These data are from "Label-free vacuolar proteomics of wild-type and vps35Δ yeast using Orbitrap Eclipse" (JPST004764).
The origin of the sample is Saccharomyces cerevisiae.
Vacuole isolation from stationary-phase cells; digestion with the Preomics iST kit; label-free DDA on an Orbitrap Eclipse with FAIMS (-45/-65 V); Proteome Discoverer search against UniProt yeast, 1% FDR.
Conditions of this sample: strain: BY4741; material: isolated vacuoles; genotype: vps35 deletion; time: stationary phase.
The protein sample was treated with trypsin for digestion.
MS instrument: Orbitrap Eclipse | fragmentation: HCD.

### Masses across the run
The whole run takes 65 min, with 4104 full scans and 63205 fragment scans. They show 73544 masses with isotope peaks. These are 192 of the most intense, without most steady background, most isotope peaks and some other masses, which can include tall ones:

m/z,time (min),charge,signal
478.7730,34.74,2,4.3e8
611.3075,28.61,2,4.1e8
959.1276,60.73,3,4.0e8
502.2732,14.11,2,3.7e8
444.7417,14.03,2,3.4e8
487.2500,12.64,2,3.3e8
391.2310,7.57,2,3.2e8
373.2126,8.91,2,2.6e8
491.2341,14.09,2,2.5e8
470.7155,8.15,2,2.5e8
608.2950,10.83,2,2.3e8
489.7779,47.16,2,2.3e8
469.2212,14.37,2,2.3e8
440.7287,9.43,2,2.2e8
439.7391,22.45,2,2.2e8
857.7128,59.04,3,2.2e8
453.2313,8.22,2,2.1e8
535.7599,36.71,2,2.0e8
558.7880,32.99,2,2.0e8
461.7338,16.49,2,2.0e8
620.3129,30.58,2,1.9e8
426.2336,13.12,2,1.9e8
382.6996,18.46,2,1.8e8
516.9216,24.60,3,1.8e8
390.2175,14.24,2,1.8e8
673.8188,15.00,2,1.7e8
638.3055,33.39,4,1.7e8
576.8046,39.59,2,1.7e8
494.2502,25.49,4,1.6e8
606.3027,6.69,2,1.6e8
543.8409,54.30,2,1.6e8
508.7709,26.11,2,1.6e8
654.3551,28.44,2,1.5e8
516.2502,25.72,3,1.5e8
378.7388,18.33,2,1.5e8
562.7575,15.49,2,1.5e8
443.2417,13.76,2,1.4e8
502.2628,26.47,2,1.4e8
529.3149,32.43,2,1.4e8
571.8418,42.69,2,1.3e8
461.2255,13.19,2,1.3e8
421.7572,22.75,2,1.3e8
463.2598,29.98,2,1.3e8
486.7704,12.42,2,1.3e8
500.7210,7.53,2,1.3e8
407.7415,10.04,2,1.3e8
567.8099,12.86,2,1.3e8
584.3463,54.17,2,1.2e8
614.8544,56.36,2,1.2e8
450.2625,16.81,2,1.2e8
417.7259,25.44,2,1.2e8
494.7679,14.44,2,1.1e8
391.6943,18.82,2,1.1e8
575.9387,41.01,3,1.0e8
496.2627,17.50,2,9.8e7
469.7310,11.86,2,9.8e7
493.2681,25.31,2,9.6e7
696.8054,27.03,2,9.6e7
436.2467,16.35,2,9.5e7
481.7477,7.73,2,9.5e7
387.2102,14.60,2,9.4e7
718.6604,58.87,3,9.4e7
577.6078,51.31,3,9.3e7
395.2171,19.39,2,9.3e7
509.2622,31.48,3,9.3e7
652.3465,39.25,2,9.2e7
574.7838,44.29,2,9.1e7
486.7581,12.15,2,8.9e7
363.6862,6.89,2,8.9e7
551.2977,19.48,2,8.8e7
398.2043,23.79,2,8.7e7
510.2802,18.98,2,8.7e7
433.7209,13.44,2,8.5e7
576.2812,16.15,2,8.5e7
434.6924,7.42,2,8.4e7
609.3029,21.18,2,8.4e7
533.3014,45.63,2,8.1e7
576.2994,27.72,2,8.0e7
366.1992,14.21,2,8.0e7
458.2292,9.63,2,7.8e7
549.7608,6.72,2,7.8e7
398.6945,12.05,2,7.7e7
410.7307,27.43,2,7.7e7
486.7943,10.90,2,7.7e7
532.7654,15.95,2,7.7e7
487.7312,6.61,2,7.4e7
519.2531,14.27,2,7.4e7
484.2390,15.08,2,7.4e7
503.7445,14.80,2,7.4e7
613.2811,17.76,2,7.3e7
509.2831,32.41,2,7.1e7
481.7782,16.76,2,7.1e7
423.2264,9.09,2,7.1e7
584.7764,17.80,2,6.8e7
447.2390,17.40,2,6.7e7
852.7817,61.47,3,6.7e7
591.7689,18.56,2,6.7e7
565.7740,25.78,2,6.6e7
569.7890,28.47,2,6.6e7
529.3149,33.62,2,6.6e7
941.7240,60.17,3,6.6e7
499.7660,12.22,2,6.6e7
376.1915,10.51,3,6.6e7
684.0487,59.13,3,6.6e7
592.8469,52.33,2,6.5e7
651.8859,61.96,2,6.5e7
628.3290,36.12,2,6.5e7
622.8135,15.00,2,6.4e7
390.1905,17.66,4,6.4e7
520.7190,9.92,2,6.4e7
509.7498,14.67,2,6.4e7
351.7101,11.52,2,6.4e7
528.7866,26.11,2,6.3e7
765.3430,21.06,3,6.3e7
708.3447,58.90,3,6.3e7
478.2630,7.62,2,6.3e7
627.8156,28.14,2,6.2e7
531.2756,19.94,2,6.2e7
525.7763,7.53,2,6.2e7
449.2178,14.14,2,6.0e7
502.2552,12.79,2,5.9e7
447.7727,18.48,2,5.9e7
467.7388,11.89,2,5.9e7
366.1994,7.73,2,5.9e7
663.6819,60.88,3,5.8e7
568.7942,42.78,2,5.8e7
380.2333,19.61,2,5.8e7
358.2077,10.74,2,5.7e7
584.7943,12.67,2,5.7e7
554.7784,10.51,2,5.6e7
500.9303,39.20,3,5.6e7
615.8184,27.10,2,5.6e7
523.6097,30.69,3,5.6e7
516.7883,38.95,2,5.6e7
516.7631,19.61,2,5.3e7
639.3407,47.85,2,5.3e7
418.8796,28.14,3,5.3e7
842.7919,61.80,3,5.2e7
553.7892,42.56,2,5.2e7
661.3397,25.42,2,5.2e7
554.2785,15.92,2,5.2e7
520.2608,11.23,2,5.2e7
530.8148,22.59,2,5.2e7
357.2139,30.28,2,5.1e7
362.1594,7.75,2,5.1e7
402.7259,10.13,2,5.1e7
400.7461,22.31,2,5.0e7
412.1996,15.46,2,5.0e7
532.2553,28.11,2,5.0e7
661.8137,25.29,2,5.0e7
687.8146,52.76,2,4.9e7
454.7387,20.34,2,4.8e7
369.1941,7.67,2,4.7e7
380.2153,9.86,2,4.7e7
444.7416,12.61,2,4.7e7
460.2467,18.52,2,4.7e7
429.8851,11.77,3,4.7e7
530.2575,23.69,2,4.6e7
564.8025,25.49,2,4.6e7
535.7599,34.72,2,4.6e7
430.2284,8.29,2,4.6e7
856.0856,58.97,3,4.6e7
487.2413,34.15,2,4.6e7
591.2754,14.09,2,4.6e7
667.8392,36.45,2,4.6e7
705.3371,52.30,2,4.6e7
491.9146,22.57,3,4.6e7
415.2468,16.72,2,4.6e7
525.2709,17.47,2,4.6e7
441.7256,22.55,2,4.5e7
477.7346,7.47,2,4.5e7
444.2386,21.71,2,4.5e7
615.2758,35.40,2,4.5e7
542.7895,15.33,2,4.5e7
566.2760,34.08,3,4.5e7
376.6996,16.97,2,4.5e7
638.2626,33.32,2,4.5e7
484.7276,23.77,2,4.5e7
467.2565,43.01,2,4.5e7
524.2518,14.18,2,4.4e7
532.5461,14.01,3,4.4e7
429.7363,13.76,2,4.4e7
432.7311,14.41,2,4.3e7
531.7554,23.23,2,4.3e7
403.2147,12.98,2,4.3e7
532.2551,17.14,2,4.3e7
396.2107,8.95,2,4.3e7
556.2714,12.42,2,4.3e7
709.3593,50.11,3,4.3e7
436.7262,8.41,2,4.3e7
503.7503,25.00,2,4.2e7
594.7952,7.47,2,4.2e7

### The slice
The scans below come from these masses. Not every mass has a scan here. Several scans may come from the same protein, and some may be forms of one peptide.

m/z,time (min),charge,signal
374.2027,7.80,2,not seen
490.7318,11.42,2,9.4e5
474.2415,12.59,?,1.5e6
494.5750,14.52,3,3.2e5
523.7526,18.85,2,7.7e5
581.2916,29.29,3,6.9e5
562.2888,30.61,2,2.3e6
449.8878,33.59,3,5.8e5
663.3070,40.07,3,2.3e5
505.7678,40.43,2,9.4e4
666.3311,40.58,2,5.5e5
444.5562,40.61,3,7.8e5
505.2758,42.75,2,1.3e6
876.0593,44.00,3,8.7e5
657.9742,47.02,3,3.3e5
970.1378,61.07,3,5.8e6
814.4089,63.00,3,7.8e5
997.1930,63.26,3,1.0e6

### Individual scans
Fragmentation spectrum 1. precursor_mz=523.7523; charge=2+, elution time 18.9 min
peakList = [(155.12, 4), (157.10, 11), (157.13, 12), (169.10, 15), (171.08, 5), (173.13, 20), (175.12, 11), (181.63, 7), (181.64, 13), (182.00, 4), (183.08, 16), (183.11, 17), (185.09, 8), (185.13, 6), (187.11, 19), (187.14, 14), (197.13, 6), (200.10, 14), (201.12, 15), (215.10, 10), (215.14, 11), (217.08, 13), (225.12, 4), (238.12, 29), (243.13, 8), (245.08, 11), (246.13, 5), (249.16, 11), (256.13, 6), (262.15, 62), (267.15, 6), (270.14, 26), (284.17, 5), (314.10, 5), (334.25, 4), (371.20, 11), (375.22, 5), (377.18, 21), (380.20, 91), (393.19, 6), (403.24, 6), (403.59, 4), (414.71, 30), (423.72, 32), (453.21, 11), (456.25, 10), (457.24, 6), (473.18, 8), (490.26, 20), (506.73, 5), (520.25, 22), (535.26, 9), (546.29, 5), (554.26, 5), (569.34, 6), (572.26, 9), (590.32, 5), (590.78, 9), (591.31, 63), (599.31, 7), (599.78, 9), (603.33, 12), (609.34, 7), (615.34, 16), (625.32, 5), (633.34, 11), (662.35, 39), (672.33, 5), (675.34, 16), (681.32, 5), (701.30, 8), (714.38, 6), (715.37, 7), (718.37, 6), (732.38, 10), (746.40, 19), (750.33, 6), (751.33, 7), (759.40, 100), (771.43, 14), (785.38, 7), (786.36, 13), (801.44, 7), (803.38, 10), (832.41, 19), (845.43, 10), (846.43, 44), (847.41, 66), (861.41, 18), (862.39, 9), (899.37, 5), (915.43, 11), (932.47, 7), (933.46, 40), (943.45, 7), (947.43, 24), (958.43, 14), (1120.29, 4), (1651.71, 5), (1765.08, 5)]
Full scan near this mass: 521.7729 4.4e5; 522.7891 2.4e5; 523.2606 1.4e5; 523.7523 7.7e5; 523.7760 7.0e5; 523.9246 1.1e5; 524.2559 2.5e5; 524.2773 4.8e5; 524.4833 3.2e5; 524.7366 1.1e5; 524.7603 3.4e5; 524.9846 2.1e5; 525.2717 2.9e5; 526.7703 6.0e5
Fragment ions: y3 +IDK at 375.22 | y4 +D at 490.26 | y5 +L at 603.33 | y6 +E at 732.38 | y7 +D at 847.41 | b2 +AQ at 200.10 | b7 at 785.38 | y8-17 at 958.43 | b2-17 at 183.08
Proposed sequence: AQDELDIDK 90%

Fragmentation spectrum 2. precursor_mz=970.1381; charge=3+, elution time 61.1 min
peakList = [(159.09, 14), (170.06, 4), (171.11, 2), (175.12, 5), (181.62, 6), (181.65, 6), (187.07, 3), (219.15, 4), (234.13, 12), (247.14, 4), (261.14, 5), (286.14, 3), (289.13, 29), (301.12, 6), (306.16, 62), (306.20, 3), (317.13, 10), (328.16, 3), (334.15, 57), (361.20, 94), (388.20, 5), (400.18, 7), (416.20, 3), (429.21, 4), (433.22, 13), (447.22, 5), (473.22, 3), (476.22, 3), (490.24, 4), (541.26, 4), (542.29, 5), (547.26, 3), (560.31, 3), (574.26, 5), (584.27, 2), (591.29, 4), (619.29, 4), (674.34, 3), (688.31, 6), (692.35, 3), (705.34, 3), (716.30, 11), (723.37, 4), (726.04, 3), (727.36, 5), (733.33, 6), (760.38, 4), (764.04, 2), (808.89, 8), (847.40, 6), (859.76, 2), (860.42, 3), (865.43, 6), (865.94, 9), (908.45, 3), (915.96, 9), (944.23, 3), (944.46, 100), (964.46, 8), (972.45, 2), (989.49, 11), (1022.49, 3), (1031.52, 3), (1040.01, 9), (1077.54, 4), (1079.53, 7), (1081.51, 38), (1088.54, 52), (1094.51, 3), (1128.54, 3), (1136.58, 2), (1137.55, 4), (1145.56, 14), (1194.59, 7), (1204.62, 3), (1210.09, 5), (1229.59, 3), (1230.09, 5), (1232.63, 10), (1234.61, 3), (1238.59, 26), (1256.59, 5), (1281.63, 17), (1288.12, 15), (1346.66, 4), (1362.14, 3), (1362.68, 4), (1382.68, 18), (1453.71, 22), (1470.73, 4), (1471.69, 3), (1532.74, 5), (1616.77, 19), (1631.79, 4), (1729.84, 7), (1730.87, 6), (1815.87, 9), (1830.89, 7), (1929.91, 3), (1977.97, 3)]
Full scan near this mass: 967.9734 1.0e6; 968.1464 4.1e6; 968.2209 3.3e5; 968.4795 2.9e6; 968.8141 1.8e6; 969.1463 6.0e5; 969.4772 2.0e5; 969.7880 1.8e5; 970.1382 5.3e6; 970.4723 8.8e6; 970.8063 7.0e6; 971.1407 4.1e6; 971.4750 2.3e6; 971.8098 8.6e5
Fragment ions: y1 +R at 175.12 | y2 +W at 361.20 | y3 +D at 476.22 | y6 +GNI at 760.38 | y7 +S at 847.40 | y8 +P at 944.46 | y9 +H at 1081.51 | y9^2 at 541.26 | y10 +L at 1194.59 | y11 +S at 1281.63 | y12 +T at 1382.68 | y13 +A at 1453.71 | y13^2 at 727.36 | y14 +Y at 1616.77 | y14^2 at 808.89 | y15^2 +L at 865.43 | y16 +T at 1830.89 | y16^2 at 915.96 | y17 +F at 1977.97 | y17^2 at 989.49 | y18^2 +T at 1040.01 | y19^2 +P at 1088.54 | y20^2 +N at 1145.56 | y21^2 +E at 1210.09 | y22^2 +G at 1238.59 | y23^2 +V at 1288.12 | b2 +WF at 334.15 | b3 +V at 433.22 | b4 +G at 490.24 | b5 +E at 619.29 | b6 +N at 733.33 | y19-18^2 at 1079.53 | y22-18^2 at 1229.59 | y22-17^2 at 1230.09 | b6-17 at 716.30 | a2 at 306.16 | a5 at 591.29 | prec-17^3 at 964.46 | int(GE) at 187.07 | int(FV-28) at 219.15 | int(FV) at 247.14 | int(VGE) at 286.14 | int(GEN) at 301.12 | int(VGEN) at 400.18 | int(PTFT) at 447.22 | int(PTFTL) at 560.31 | int(PSGNID) at 584.27 | int(PTFTLY) at 723.37 | Imm-W at 159.09
Proposed sequence: WFVGENPTFTLYATSLHPSGNIDWR 99%

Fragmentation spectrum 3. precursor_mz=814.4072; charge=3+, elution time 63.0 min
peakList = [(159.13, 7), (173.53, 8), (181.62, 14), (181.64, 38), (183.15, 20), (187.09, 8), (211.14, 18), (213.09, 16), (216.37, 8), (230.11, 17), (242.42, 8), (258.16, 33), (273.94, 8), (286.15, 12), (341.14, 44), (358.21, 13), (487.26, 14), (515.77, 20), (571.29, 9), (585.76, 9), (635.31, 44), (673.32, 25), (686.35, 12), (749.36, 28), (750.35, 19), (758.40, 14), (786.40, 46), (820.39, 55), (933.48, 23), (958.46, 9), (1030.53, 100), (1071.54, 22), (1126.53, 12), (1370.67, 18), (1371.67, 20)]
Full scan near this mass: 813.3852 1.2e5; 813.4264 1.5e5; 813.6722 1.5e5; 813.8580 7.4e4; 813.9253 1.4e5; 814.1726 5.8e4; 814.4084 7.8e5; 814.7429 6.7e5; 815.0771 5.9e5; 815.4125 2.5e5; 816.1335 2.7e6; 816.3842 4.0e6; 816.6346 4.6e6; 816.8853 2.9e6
Fragment ions: y5 at 635.31 | y6 +N at 749.36 | y7 +A at 820.39 | y8 +L at 933.48 | y9 +P at 1030.53 | y9^2 at 515.77 | y12 +PDQ at 1370.67 | b2 +WV at 286.15 | b8 at 958.46 | b9 +L at 1071.54 | a2 at 258.16 | int(PL-28) at 183.15 | int(PL) at 211.14 | int(PD) at 213.09 | int(PDQ) at 341.14 | int(PLF) at 358.21 | int(PLFEGE) at 673.32 | y12 isotope at 1371.67
Proposed sequence: WVPLFEGELPDQPLANPFSER 90%

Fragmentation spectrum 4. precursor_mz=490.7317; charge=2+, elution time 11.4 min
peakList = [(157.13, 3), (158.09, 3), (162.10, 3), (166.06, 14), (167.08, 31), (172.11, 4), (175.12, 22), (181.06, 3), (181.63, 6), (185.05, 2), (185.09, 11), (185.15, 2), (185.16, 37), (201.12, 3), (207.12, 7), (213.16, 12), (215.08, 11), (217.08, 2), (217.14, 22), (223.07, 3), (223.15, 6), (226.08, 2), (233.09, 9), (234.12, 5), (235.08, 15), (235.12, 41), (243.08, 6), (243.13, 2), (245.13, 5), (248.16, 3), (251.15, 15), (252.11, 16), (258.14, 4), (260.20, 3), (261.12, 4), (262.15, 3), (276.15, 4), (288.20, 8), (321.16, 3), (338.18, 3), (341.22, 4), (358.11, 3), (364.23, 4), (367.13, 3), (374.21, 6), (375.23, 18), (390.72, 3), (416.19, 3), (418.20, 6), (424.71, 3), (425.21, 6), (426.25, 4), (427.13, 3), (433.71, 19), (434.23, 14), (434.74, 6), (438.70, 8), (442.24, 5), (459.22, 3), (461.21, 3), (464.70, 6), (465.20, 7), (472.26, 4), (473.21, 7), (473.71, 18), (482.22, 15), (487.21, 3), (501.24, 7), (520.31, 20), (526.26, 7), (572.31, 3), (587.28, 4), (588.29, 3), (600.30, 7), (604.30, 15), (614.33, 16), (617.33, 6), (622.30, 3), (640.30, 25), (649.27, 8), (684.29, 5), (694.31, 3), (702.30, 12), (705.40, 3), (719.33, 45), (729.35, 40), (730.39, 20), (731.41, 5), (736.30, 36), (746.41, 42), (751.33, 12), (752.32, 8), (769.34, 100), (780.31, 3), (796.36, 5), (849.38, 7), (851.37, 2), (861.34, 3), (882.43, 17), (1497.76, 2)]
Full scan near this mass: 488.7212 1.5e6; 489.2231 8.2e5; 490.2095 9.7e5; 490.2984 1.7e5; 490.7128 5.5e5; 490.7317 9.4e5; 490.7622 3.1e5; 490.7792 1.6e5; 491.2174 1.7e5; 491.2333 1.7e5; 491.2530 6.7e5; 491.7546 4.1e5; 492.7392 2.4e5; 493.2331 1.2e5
Fragment ions: y1 +R at 175.12 | y2 +Y at 338.18 | y3 +Y at 501.24 | y4 +L at 614.33 | y5 +D at 729.35 | y6^2 +H at 433.71 | b2 +NH at 252.11 | b3 +D at 367.13 | y1-17 at 158.09 | y2-17 at 321.16 | y6-17 at 849.38 | y6-18^2 at 424.71 | b2-17 at 235.08 | prec-17^2 at 482.22
Proposed sequence: NHDLYYR 99%

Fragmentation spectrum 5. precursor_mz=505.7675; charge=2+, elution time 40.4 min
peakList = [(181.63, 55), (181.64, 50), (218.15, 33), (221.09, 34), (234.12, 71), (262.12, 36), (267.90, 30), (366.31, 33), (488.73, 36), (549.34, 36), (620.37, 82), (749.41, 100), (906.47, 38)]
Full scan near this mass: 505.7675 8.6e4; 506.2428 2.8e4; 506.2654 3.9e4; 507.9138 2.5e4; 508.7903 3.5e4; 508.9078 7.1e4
Fragment ions: y2 +AK at 218.15 | y5 +ALF at 549.34 | y6 +A at 620.37 | y7 +E at 749.41 | b2 +NF at 262.12 | a2 at 234.12
Proposed sequence: NFEAALFAK 99%

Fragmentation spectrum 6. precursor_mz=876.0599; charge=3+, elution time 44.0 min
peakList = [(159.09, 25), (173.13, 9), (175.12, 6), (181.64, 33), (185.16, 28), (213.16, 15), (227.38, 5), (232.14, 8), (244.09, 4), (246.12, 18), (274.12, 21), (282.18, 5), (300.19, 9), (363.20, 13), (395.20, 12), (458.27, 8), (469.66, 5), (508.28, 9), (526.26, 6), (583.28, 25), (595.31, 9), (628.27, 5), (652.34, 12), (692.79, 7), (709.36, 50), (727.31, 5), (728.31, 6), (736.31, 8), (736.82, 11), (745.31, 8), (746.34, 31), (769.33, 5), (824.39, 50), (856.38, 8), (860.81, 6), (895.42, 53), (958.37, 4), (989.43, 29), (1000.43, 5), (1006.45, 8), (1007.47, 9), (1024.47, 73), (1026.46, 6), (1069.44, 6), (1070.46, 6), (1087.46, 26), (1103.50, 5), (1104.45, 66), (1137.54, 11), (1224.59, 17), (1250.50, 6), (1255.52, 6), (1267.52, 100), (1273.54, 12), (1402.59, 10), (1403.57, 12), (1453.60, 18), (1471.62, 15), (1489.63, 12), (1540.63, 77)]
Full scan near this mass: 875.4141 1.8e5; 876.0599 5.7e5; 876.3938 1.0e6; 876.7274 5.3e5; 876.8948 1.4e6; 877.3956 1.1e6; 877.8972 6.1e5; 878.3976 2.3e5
Fragment ions: y1 +R at 175.12 | y2 +G at 232.14 | y3 +Y at 395.20 | y4 +I at 508.28 | y5 +S at 595.31 | y6 +G at 652.34 | y7 +G at 709.36 | y8 +D at 824.39 | y9 +A at 895.42 | y10 +E at 1024.47 | y11 +I at 1137.54 | y12 +S at 1224.59 | b7 at 856.38 | b9 +SG at 1000.43 | b10 +S at 1087.46 | b11 +W at 1273.54 | b12 +E at 1402.59 | b13 +S at 1489.63 | b13^2 at 745.31 | y10-18 at 1006.45 | b11-18 at 1255.52 | b11-18^2 at 628.27 | b12-18^2 at 692.79 | b13-18 at 1471.62 | b13-18^2 at 736.31 | int(DQ) at 244.09 | int(SW-28) at 246.12 | int(SW) at 274.12 | Imm-W at 159.09
Proposed sequence: KYTYGDQSGSWESIEADGGSIYGR 99%

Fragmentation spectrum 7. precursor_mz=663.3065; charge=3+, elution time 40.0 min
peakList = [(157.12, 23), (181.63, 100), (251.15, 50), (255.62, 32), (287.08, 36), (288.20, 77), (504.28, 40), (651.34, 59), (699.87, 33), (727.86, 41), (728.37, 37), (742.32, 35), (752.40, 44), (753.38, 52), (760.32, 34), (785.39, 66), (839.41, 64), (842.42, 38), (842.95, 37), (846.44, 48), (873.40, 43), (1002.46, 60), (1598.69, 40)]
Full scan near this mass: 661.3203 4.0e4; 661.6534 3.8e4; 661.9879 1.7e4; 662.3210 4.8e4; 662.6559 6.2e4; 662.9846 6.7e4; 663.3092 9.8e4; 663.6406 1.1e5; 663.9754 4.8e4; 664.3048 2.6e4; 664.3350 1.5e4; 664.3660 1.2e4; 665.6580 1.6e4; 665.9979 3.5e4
Fragment ions: y2 +LR at 288.20 | y4 +TD at 504.28 | y5 +F at 651.34 | y6 +T at 752.40 | y7 +S at 839.41 | b2 +LH at 251.15 | b7 at 760.32 | b8 +L at 873.40 | b9 +E at 1002.46 | b7-18 at 742.32
Proposed sequence: LHSYGDSLEM(ox)STFTDLR 99%

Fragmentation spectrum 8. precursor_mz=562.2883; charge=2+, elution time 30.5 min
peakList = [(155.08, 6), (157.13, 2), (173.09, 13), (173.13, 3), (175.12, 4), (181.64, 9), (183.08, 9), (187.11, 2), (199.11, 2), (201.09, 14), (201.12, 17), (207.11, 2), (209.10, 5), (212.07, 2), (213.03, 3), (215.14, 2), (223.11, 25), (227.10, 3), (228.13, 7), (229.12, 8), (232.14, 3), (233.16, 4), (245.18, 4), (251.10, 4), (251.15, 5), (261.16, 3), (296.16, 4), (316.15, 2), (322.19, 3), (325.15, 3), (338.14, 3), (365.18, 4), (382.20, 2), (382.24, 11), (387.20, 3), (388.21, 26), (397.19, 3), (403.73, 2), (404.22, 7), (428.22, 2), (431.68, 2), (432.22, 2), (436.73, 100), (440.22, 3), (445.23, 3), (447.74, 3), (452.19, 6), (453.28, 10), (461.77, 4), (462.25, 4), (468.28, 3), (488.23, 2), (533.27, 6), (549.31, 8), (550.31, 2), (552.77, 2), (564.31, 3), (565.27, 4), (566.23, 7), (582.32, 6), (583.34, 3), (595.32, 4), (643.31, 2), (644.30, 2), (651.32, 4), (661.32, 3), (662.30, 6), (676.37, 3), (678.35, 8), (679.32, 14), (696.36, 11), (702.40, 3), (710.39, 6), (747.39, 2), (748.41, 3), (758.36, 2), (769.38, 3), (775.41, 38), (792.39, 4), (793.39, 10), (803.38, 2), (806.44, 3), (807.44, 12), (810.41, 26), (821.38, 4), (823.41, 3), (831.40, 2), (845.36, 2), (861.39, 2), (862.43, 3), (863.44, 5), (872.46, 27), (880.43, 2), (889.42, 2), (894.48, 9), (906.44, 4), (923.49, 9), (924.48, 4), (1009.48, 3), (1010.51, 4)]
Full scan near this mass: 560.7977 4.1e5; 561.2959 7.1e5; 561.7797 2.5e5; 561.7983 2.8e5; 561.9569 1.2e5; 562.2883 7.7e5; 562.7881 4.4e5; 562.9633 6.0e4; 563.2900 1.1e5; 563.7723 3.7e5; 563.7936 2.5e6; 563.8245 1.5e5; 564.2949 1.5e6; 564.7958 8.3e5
Fragment ions: y2 +IL at 245.18 | y3 +H at 382.24 | y4 +A at 453.28 | y5 +E at 582.32 | y6 +N at 696.36 | y7 +N at 810.41 | y8 +L at 923.49 | y8^2 at 462.25 | b2 +EA at 201.09 | y5-18 at 564.31 | y6-18 at 678.35 | y7-18 at 792.39 | y7-17 at 793.39 | y7-17^2 at 397.19 | b2-18 at 183.08 | b3-18 at 296.16 | b8-18 at 861.39 | b8-17^2 at 431.68 | a2 at 173.09 | int(AHI) at 322.19 | int(EAH) at 338.14 | int(NEAH) at 452.19
Proposed sequence: EALNNEAHIL 99%

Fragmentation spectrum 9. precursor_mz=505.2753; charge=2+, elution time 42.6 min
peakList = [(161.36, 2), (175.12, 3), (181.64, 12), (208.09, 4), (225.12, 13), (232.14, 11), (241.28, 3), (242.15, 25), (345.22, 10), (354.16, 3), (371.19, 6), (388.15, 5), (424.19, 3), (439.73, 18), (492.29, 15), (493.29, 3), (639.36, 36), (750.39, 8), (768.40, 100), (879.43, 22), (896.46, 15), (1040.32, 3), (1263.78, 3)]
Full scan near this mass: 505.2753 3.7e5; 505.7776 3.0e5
Fragment ions: y1 +R at 175.12 | y2 +G at 232.14 | y3 +L at 345.22 | y4 +F at 492.29 | y5 +F at 639.36 | y6 +E at 768.40 | y7 +Q at 896.46 | b2 +LQ at 242.15 | b3 +E at 371.19 | y6-18 at 750.39 | y7-17 at 879.43 | y7-18^2 at 439.73 | b2-17 at 225.12 | b3-17 at 354.16
Proposed sequence: LQEFFLGR 99%

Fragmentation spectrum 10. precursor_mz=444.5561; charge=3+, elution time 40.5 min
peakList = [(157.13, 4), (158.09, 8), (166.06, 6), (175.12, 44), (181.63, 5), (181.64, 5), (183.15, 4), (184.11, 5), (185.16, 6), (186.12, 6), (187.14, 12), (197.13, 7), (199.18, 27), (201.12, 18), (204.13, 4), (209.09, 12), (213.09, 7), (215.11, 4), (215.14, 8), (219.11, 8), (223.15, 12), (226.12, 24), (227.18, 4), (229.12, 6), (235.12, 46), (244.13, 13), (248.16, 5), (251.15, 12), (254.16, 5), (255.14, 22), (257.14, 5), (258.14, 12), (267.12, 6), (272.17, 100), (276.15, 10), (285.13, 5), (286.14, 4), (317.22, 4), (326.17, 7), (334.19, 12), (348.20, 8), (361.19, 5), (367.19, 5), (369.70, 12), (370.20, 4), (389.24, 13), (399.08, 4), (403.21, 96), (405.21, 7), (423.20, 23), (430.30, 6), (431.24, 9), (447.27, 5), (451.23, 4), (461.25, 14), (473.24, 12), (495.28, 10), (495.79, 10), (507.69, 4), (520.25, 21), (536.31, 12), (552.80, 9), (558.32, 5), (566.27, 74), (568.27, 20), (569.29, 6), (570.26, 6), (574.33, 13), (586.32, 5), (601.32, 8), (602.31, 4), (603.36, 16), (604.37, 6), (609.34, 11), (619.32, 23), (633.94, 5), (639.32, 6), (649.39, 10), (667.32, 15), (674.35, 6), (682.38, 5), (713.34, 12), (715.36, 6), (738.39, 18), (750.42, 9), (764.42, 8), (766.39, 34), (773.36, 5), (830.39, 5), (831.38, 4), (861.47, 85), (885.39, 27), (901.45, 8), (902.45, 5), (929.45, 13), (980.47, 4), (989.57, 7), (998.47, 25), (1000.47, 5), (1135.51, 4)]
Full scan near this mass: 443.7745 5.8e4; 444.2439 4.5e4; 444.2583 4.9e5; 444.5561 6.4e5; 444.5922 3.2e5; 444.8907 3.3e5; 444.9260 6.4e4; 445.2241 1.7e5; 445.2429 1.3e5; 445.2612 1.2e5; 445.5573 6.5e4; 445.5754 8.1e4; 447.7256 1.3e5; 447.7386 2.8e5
Fragment ions: y1 +R at 175.12 | y2 +P at 272.17 | y3 +M at 403.21 | y4 +Y at 566.27 | y5 +F at 713.34 | y7 +GD at 885.39 | y8 +I at 998.47 | y9^2 +H at 568.27 | b2 +VP at 197.13 | b3 +H at 334.19 | b4 +I at 447.27 | b6 +GD at 619.32 | b7 +F at 766.39 | b8 +Y at 929.45 | y1-17 at 158.09 | y2-18 at 254.16 | y2-17 at 255.14 | y8-18 at 980.47 | a7 at 738.39 | a8 at 901.45 | int(HI-28) at 223.15 | int(PH) at 235.12 | int(HI) at 251.15 | int(IGD) at 286.14 | int(PHI) at 348.20 | int(HIGD) at 423.20 | int(PHIGD) at 520.25 | int(PHIGDF) at 667.32
Proposed sequence: VPHIGDFYMPR 99%

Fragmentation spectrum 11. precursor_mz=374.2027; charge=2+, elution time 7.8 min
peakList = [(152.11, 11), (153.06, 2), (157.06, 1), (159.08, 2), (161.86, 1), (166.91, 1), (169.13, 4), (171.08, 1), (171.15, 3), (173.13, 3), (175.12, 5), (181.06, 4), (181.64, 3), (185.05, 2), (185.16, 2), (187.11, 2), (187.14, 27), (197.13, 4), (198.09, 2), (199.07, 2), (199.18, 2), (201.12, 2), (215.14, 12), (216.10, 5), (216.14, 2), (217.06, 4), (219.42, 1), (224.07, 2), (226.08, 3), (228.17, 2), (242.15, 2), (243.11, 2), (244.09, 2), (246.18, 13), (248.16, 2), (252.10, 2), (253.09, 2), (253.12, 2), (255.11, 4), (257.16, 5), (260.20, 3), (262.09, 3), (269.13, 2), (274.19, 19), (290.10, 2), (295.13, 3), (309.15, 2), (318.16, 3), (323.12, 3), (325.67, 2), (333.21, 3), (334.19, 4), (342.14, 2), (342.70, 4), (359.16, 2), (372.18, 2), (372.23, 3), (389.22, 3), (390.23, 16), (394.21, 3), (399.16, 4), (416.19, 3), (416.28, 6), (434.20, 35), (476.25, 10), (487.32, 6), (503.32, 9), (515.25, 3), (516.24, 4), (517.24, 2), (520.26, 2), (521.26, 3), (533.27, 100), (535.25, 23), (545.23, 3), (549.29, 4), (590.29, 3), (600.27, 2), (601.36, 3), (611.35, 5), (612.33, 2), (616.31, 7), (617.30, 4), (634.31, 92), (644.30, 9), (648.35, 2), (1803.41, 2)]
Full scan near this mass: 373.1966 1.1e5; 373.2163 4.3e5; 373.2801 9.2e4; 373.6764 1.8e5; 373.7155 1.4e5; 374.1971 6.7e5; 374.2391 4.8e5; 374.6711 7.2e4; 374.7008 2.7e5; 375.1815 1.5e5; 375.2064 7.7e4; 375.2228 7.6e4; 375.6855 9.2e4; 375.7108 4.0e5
Fragment ions: y2 +RV at 274.19 | y3 +D at 389.22 | y4 +S at 476.25 | y5 +G at 533.27 | y6 +T at 634.31 | b2 +LT at 215.14 | y2-17 at 257.16 | y5-18 at 515.25 | y5-17 at 516.24 | y6-18 at 616.31 | b2-18 at 197.13 | a2 at 187.14 | int(TG) at 159.08 | int(SDR) at 359.16 | int(GSDR) at 416.19
Proposed sequence: LTGSDRV 99%

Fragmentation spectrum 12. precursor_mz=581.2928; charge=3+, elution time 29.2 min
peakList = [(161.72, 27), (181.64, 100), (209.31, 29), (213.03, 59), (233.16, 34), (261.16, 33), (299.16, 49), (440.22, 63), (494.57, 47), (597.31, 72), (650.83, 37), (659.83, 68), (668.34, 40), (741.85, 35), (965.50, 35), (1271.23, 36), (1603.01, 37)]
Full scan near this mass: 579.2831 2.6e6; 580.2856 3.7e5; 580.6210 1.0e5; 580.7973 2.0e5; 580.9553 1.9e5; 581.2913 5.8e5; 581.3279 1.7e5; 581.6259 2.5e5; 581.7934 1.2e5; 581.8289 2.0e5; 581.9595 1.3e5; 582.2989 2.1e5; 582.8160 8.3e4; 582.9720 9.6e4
Fragment ions: y5 at 597.31 | y5^2 at 299.16 | y6 +A at 668.34 | y9 +PSL at 965.50 | y12^2 +HDT at 659.83 | y12^3 at 440.22 | y13^3 +Y at 494.57 | b2 +LF at 261.16 | y12-18^2 at 650.83 | a2 at 233.16
Proposed sequence: LFYHDTPSLAHDVAR 90%

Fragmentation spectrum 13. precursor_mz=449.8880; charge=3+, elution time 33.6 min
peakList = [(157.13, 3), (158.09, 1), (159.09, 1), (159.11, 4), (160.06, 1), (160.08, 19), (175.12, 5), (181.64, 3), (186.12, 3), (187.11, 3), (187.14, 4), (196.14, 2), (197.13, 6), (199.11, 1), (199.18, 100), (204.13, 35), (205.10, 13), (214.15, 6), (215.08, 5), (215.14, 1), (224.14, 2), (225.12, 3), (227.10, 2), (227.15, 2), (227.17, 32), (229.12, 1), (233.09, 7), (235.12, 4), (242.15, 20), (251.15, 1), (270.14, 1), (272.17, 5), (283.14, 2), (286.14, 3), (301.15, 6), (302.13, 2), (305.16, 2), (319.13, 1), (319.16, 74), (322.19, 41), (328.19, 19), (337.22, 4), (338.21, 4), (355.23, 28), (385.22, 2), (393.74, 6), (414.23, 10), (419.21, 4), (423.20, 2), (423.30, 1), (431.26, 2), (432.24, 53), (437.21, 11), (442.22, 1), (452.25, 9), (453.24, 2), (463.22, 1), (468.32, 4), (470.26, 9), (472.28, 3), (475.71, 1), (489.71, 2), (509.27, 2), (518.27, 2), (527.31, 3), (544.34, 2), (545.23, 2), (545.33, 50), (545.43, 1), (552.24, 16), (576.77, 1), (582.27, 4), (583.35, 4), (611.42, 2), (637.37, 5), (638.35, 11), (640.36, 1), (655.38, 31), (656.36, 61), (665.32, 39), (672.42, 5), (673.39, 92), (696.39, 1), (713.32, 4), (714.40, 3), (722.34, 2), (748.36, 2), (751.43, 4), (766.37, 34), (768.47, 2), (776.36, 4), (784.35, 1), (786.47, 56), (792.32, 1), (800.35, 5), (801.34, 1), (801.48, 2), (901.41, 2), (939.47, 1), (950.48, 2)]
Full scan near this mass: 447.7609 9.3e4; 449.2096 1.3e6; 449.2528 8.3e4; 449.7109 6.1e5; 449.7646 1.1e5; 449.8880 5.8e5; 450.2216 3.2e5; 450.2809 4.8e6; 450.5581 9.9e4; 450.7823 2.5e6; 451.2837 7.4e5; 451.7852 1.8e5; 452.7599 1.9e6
Compared with scan 10, the neutral mass is about 16.00 Da heavier. The peaks in common include scan 10's b2, y1 and y2. Shifted by that mass: scan 10's y3 to 419.21, y4 to 582.27.
Fragment ions: y1 +R at 175.12 | y2 +P at 272.17 | y3 +M(ox) at 419.21 | y4 +Y at 582.27 | b2 +VP at 197.13 | b4^2 +HI at 224.14 | y1-17 at 158.09 | y4-64 at 518.27 | y8-64 at 950.48
Proposed sequence: VPHIGDFYM(ox)PR 90%

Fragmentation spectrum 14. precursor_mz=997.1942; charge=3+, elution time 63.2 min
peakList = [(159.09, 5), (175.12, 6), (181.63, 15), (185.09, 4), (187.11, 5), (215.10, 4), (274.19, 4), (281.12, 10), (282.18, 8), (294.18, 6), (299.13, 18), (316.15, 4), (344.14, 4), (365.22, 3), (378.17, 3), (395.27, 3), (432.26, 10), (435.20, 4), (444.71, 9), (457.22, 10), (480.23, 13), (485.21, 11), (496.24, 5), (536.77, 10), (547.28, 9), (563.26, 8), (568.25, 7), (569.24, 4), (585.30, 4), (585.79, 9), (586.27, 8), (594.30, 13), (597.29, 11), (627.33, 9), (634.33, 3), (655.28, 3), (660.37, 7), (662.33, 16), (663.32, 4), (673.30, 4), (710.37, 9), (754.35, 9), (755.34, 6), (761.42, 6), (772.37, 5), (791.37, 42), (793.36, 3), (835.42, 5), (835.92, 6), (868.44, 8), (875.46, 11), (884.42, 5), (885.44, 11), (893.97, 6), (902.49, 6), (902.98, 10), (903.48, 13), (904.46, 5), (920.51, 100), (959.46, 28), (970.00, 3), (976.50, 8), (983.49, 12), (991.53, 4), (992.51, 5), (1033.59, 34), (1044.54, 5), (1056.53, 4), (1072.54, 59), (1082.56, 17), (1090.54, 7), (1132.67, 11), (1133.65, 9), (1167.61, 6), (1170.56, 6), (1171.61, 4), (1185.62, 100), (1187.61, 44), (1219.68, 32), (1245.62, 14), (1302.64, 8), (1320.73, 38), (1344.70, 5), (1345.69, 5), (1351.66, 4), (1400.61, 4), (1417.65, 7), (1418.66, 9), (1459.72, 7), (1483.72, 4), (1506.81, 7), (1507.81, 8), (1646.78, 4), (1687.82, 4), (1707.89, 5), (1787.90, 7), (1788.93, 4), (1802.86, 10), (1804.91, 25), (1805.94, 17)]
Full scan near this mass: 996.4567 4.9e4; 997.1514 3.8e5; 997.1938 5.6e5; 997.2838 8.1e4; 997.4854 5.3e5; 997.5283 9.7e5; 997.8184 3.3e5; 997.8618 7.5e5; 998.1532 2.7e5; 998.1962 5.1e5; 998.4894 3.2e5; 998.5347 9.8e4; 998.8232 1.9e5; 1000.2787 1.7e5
Fragment ions: y2 +FK at 294.18 | y4 +SD at 496.24 | y5 +T at 597.29 | y6 +L at 710.37 | y8 +PL at 920.51 | y9 +I at 1033.59 | y10 +V at 1132.67 | y11 +S at 1219.68 | y12 +T at 1320.73 | y13 +W at 1506.81 | y15 +SN at 1707.89 | y16^2 +P at 902.98 | b4 at 435.20 | b5 +Q at 563.26 | b6 +V at 662.33 | b7 +E at 791.37 | b8^2 +P at 444.71 | b9 +A at 959.46 | b9^2 at 480.23 | b10 +L at 1072.54 | b10^2 at 536.77 | b11 +I at 1185.62 | b15^2 at 835.42 | y8-18 at 902.49 | y8-17 at 903.48 | y16-17 at 1787.90 | y16-18^2 at 893.97 | b11-18 at 1167.61 | b18-18^2 at 970.00 | a6 at 634.33 | prec-17^3 at 991.53 | int(PS) at 185.09 | int(SV) at 187.11 | int(PSN-18) at 281.12 | int(PAL) at 282.18 | int(PSN) at 299.13 | int(PALI) at 395.27 | int(PSNW) at 485.21 | int(PLLTSD) at 627.33 | int(PSNWTS) at 673.30 | Imm-W at 159.09 | b15^2 isotope at 835.92 | y13 isotope at 1507.81
Proposed sequence: PAHEQVEPALIPSNWTSVIPLLTSDFK 99%

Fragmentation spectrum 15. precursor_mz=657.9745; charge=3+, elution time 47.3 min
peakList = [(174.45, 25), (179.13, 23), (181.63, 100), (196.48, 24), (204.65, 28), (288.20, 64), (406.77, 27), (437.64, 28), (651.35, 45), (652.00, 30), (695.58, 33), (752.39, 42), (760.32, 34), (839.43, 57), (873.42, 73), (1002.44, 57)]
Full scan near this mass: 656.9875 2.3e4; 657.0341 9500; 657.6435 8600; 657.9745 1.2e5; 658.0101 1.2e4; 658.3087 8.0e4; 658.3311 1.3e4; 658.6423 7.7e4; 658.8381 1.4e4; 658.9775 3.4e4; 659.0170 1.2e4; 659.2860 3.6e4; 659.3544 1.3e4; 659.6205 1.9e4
Relative to scan 7, the neutral mass is about 16.00 Da lighter. Shared peaks include scan 7's b7, y2, y5 and y6.
Fragment ions: y2 +LR at 288.20 | y5 +FTD at 651.35 | y6 +T at 752.39 | y7 +S at 839.43 | b7 at 760.32 | b8 +L at 873.42 | b9 +E at 1002.44
Proposed sequence: LHSYGDSLEMSTFTDLR 90%

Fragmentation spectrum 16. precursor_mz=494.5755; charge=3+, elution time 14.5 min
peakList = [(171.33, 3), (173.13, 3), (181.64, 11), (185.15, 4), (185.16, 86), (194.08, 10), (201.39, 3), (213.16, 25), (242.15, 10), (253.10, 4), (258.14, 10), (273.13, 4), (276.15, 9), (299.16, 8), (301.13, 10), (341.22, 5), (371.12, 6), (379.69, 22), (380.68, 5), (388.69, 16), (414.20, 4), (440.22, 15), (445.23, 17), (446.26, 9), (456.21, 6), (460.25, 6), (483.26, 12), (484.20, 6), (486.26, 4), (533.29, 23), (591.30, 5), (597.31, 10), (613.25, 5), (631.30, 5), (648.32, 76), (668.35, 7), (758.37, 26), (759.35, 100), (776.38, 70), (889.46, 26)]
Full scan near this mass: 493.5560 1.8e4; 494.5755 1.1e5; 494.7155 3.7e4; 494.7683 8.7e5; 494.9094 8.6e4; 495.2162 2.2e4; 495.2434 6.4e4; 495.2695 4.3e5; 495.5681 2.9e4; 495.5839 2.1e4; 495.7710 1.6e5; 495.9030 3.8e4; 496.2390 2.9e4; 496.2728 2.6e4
Relative to scan 12, this peptide measures about 260.15 Da lighter. Shared peaks include scan 12's y5, y5^2, y6 and y12^3.
Fragment ions: y4 at 460.25 | y5 +H at 597.31 | y5^2 at 299.16 | y6 +A at 668.35 | y9^2 +PSL at 483.26 | y11^2 +DT at 591.30 | y12^3 +H at 440.22 | b2 +YH at 301.13 | a2 at 273.13
Proposed sequence: YHDTPSLAHDVAR 80%

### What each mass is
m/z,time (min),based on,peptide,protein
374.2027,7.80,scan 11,LTGSDRV,RPN7
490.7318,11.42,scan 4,NHDLYYR,SKN1
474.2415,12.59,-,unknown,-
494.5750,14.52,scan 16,YHDTPSLAHDVAR (uncertain),"IOC3, if the peptide is right"
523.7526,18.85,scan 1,AQDELDIDK,YTA12
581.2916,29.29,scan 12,LFYHDTPSLAHDVAR,IOC3
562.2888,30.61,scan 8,EALNNEAHIL,IOC3
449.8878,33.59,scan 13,VPHIGDFYM(ox)PR,IOC3
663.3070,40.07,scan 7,LHSYGDSLEM(ox)STFTDLR,IOC3
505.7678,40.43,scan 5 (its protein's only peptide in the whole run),NFEAALFAK,GAL11 (rests on one peptide)
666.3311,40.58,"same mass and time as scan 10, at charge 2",VPHIGDFYMPR,IOC3
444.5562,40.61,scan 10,VPHIGDFYMPR,IOC3
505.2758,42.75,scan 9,LQEFFLGR,IOC3
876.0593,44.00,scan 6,KYTYGDQSGSWESIEADGGSIYGR,CRH1
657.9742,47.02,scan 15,LHSYGDSLEMSTFTDLR,IOC3
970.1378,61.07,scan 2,WFVGENPTFTLYATSLHPSGNIDWR,SKN1
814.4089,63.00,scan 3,WVPLFEGELPDQPLANPFSER,IOC3
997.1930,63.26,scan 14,PAHEQVEPALIPSNWTSVIPLLTSDFK,IOC3

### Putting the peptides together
- Scans 2 and 4: 2 peptides of Beta-glucan synthesis-associated protein SKN1 (SKN1, P33336). These scans cover residues 438-444 and 646-670 of its 771 residues.
- Scans 3, 7, 8, 9, 10, 12, 13, 14 and 15: 7 peptides of ISWI one complex protein 3 (IOC3, P43596). These scans cover residues 133-159, 509-529, 535-570, 603-617 and 664-673 of its 787 residues. Scan 16 may belong here too.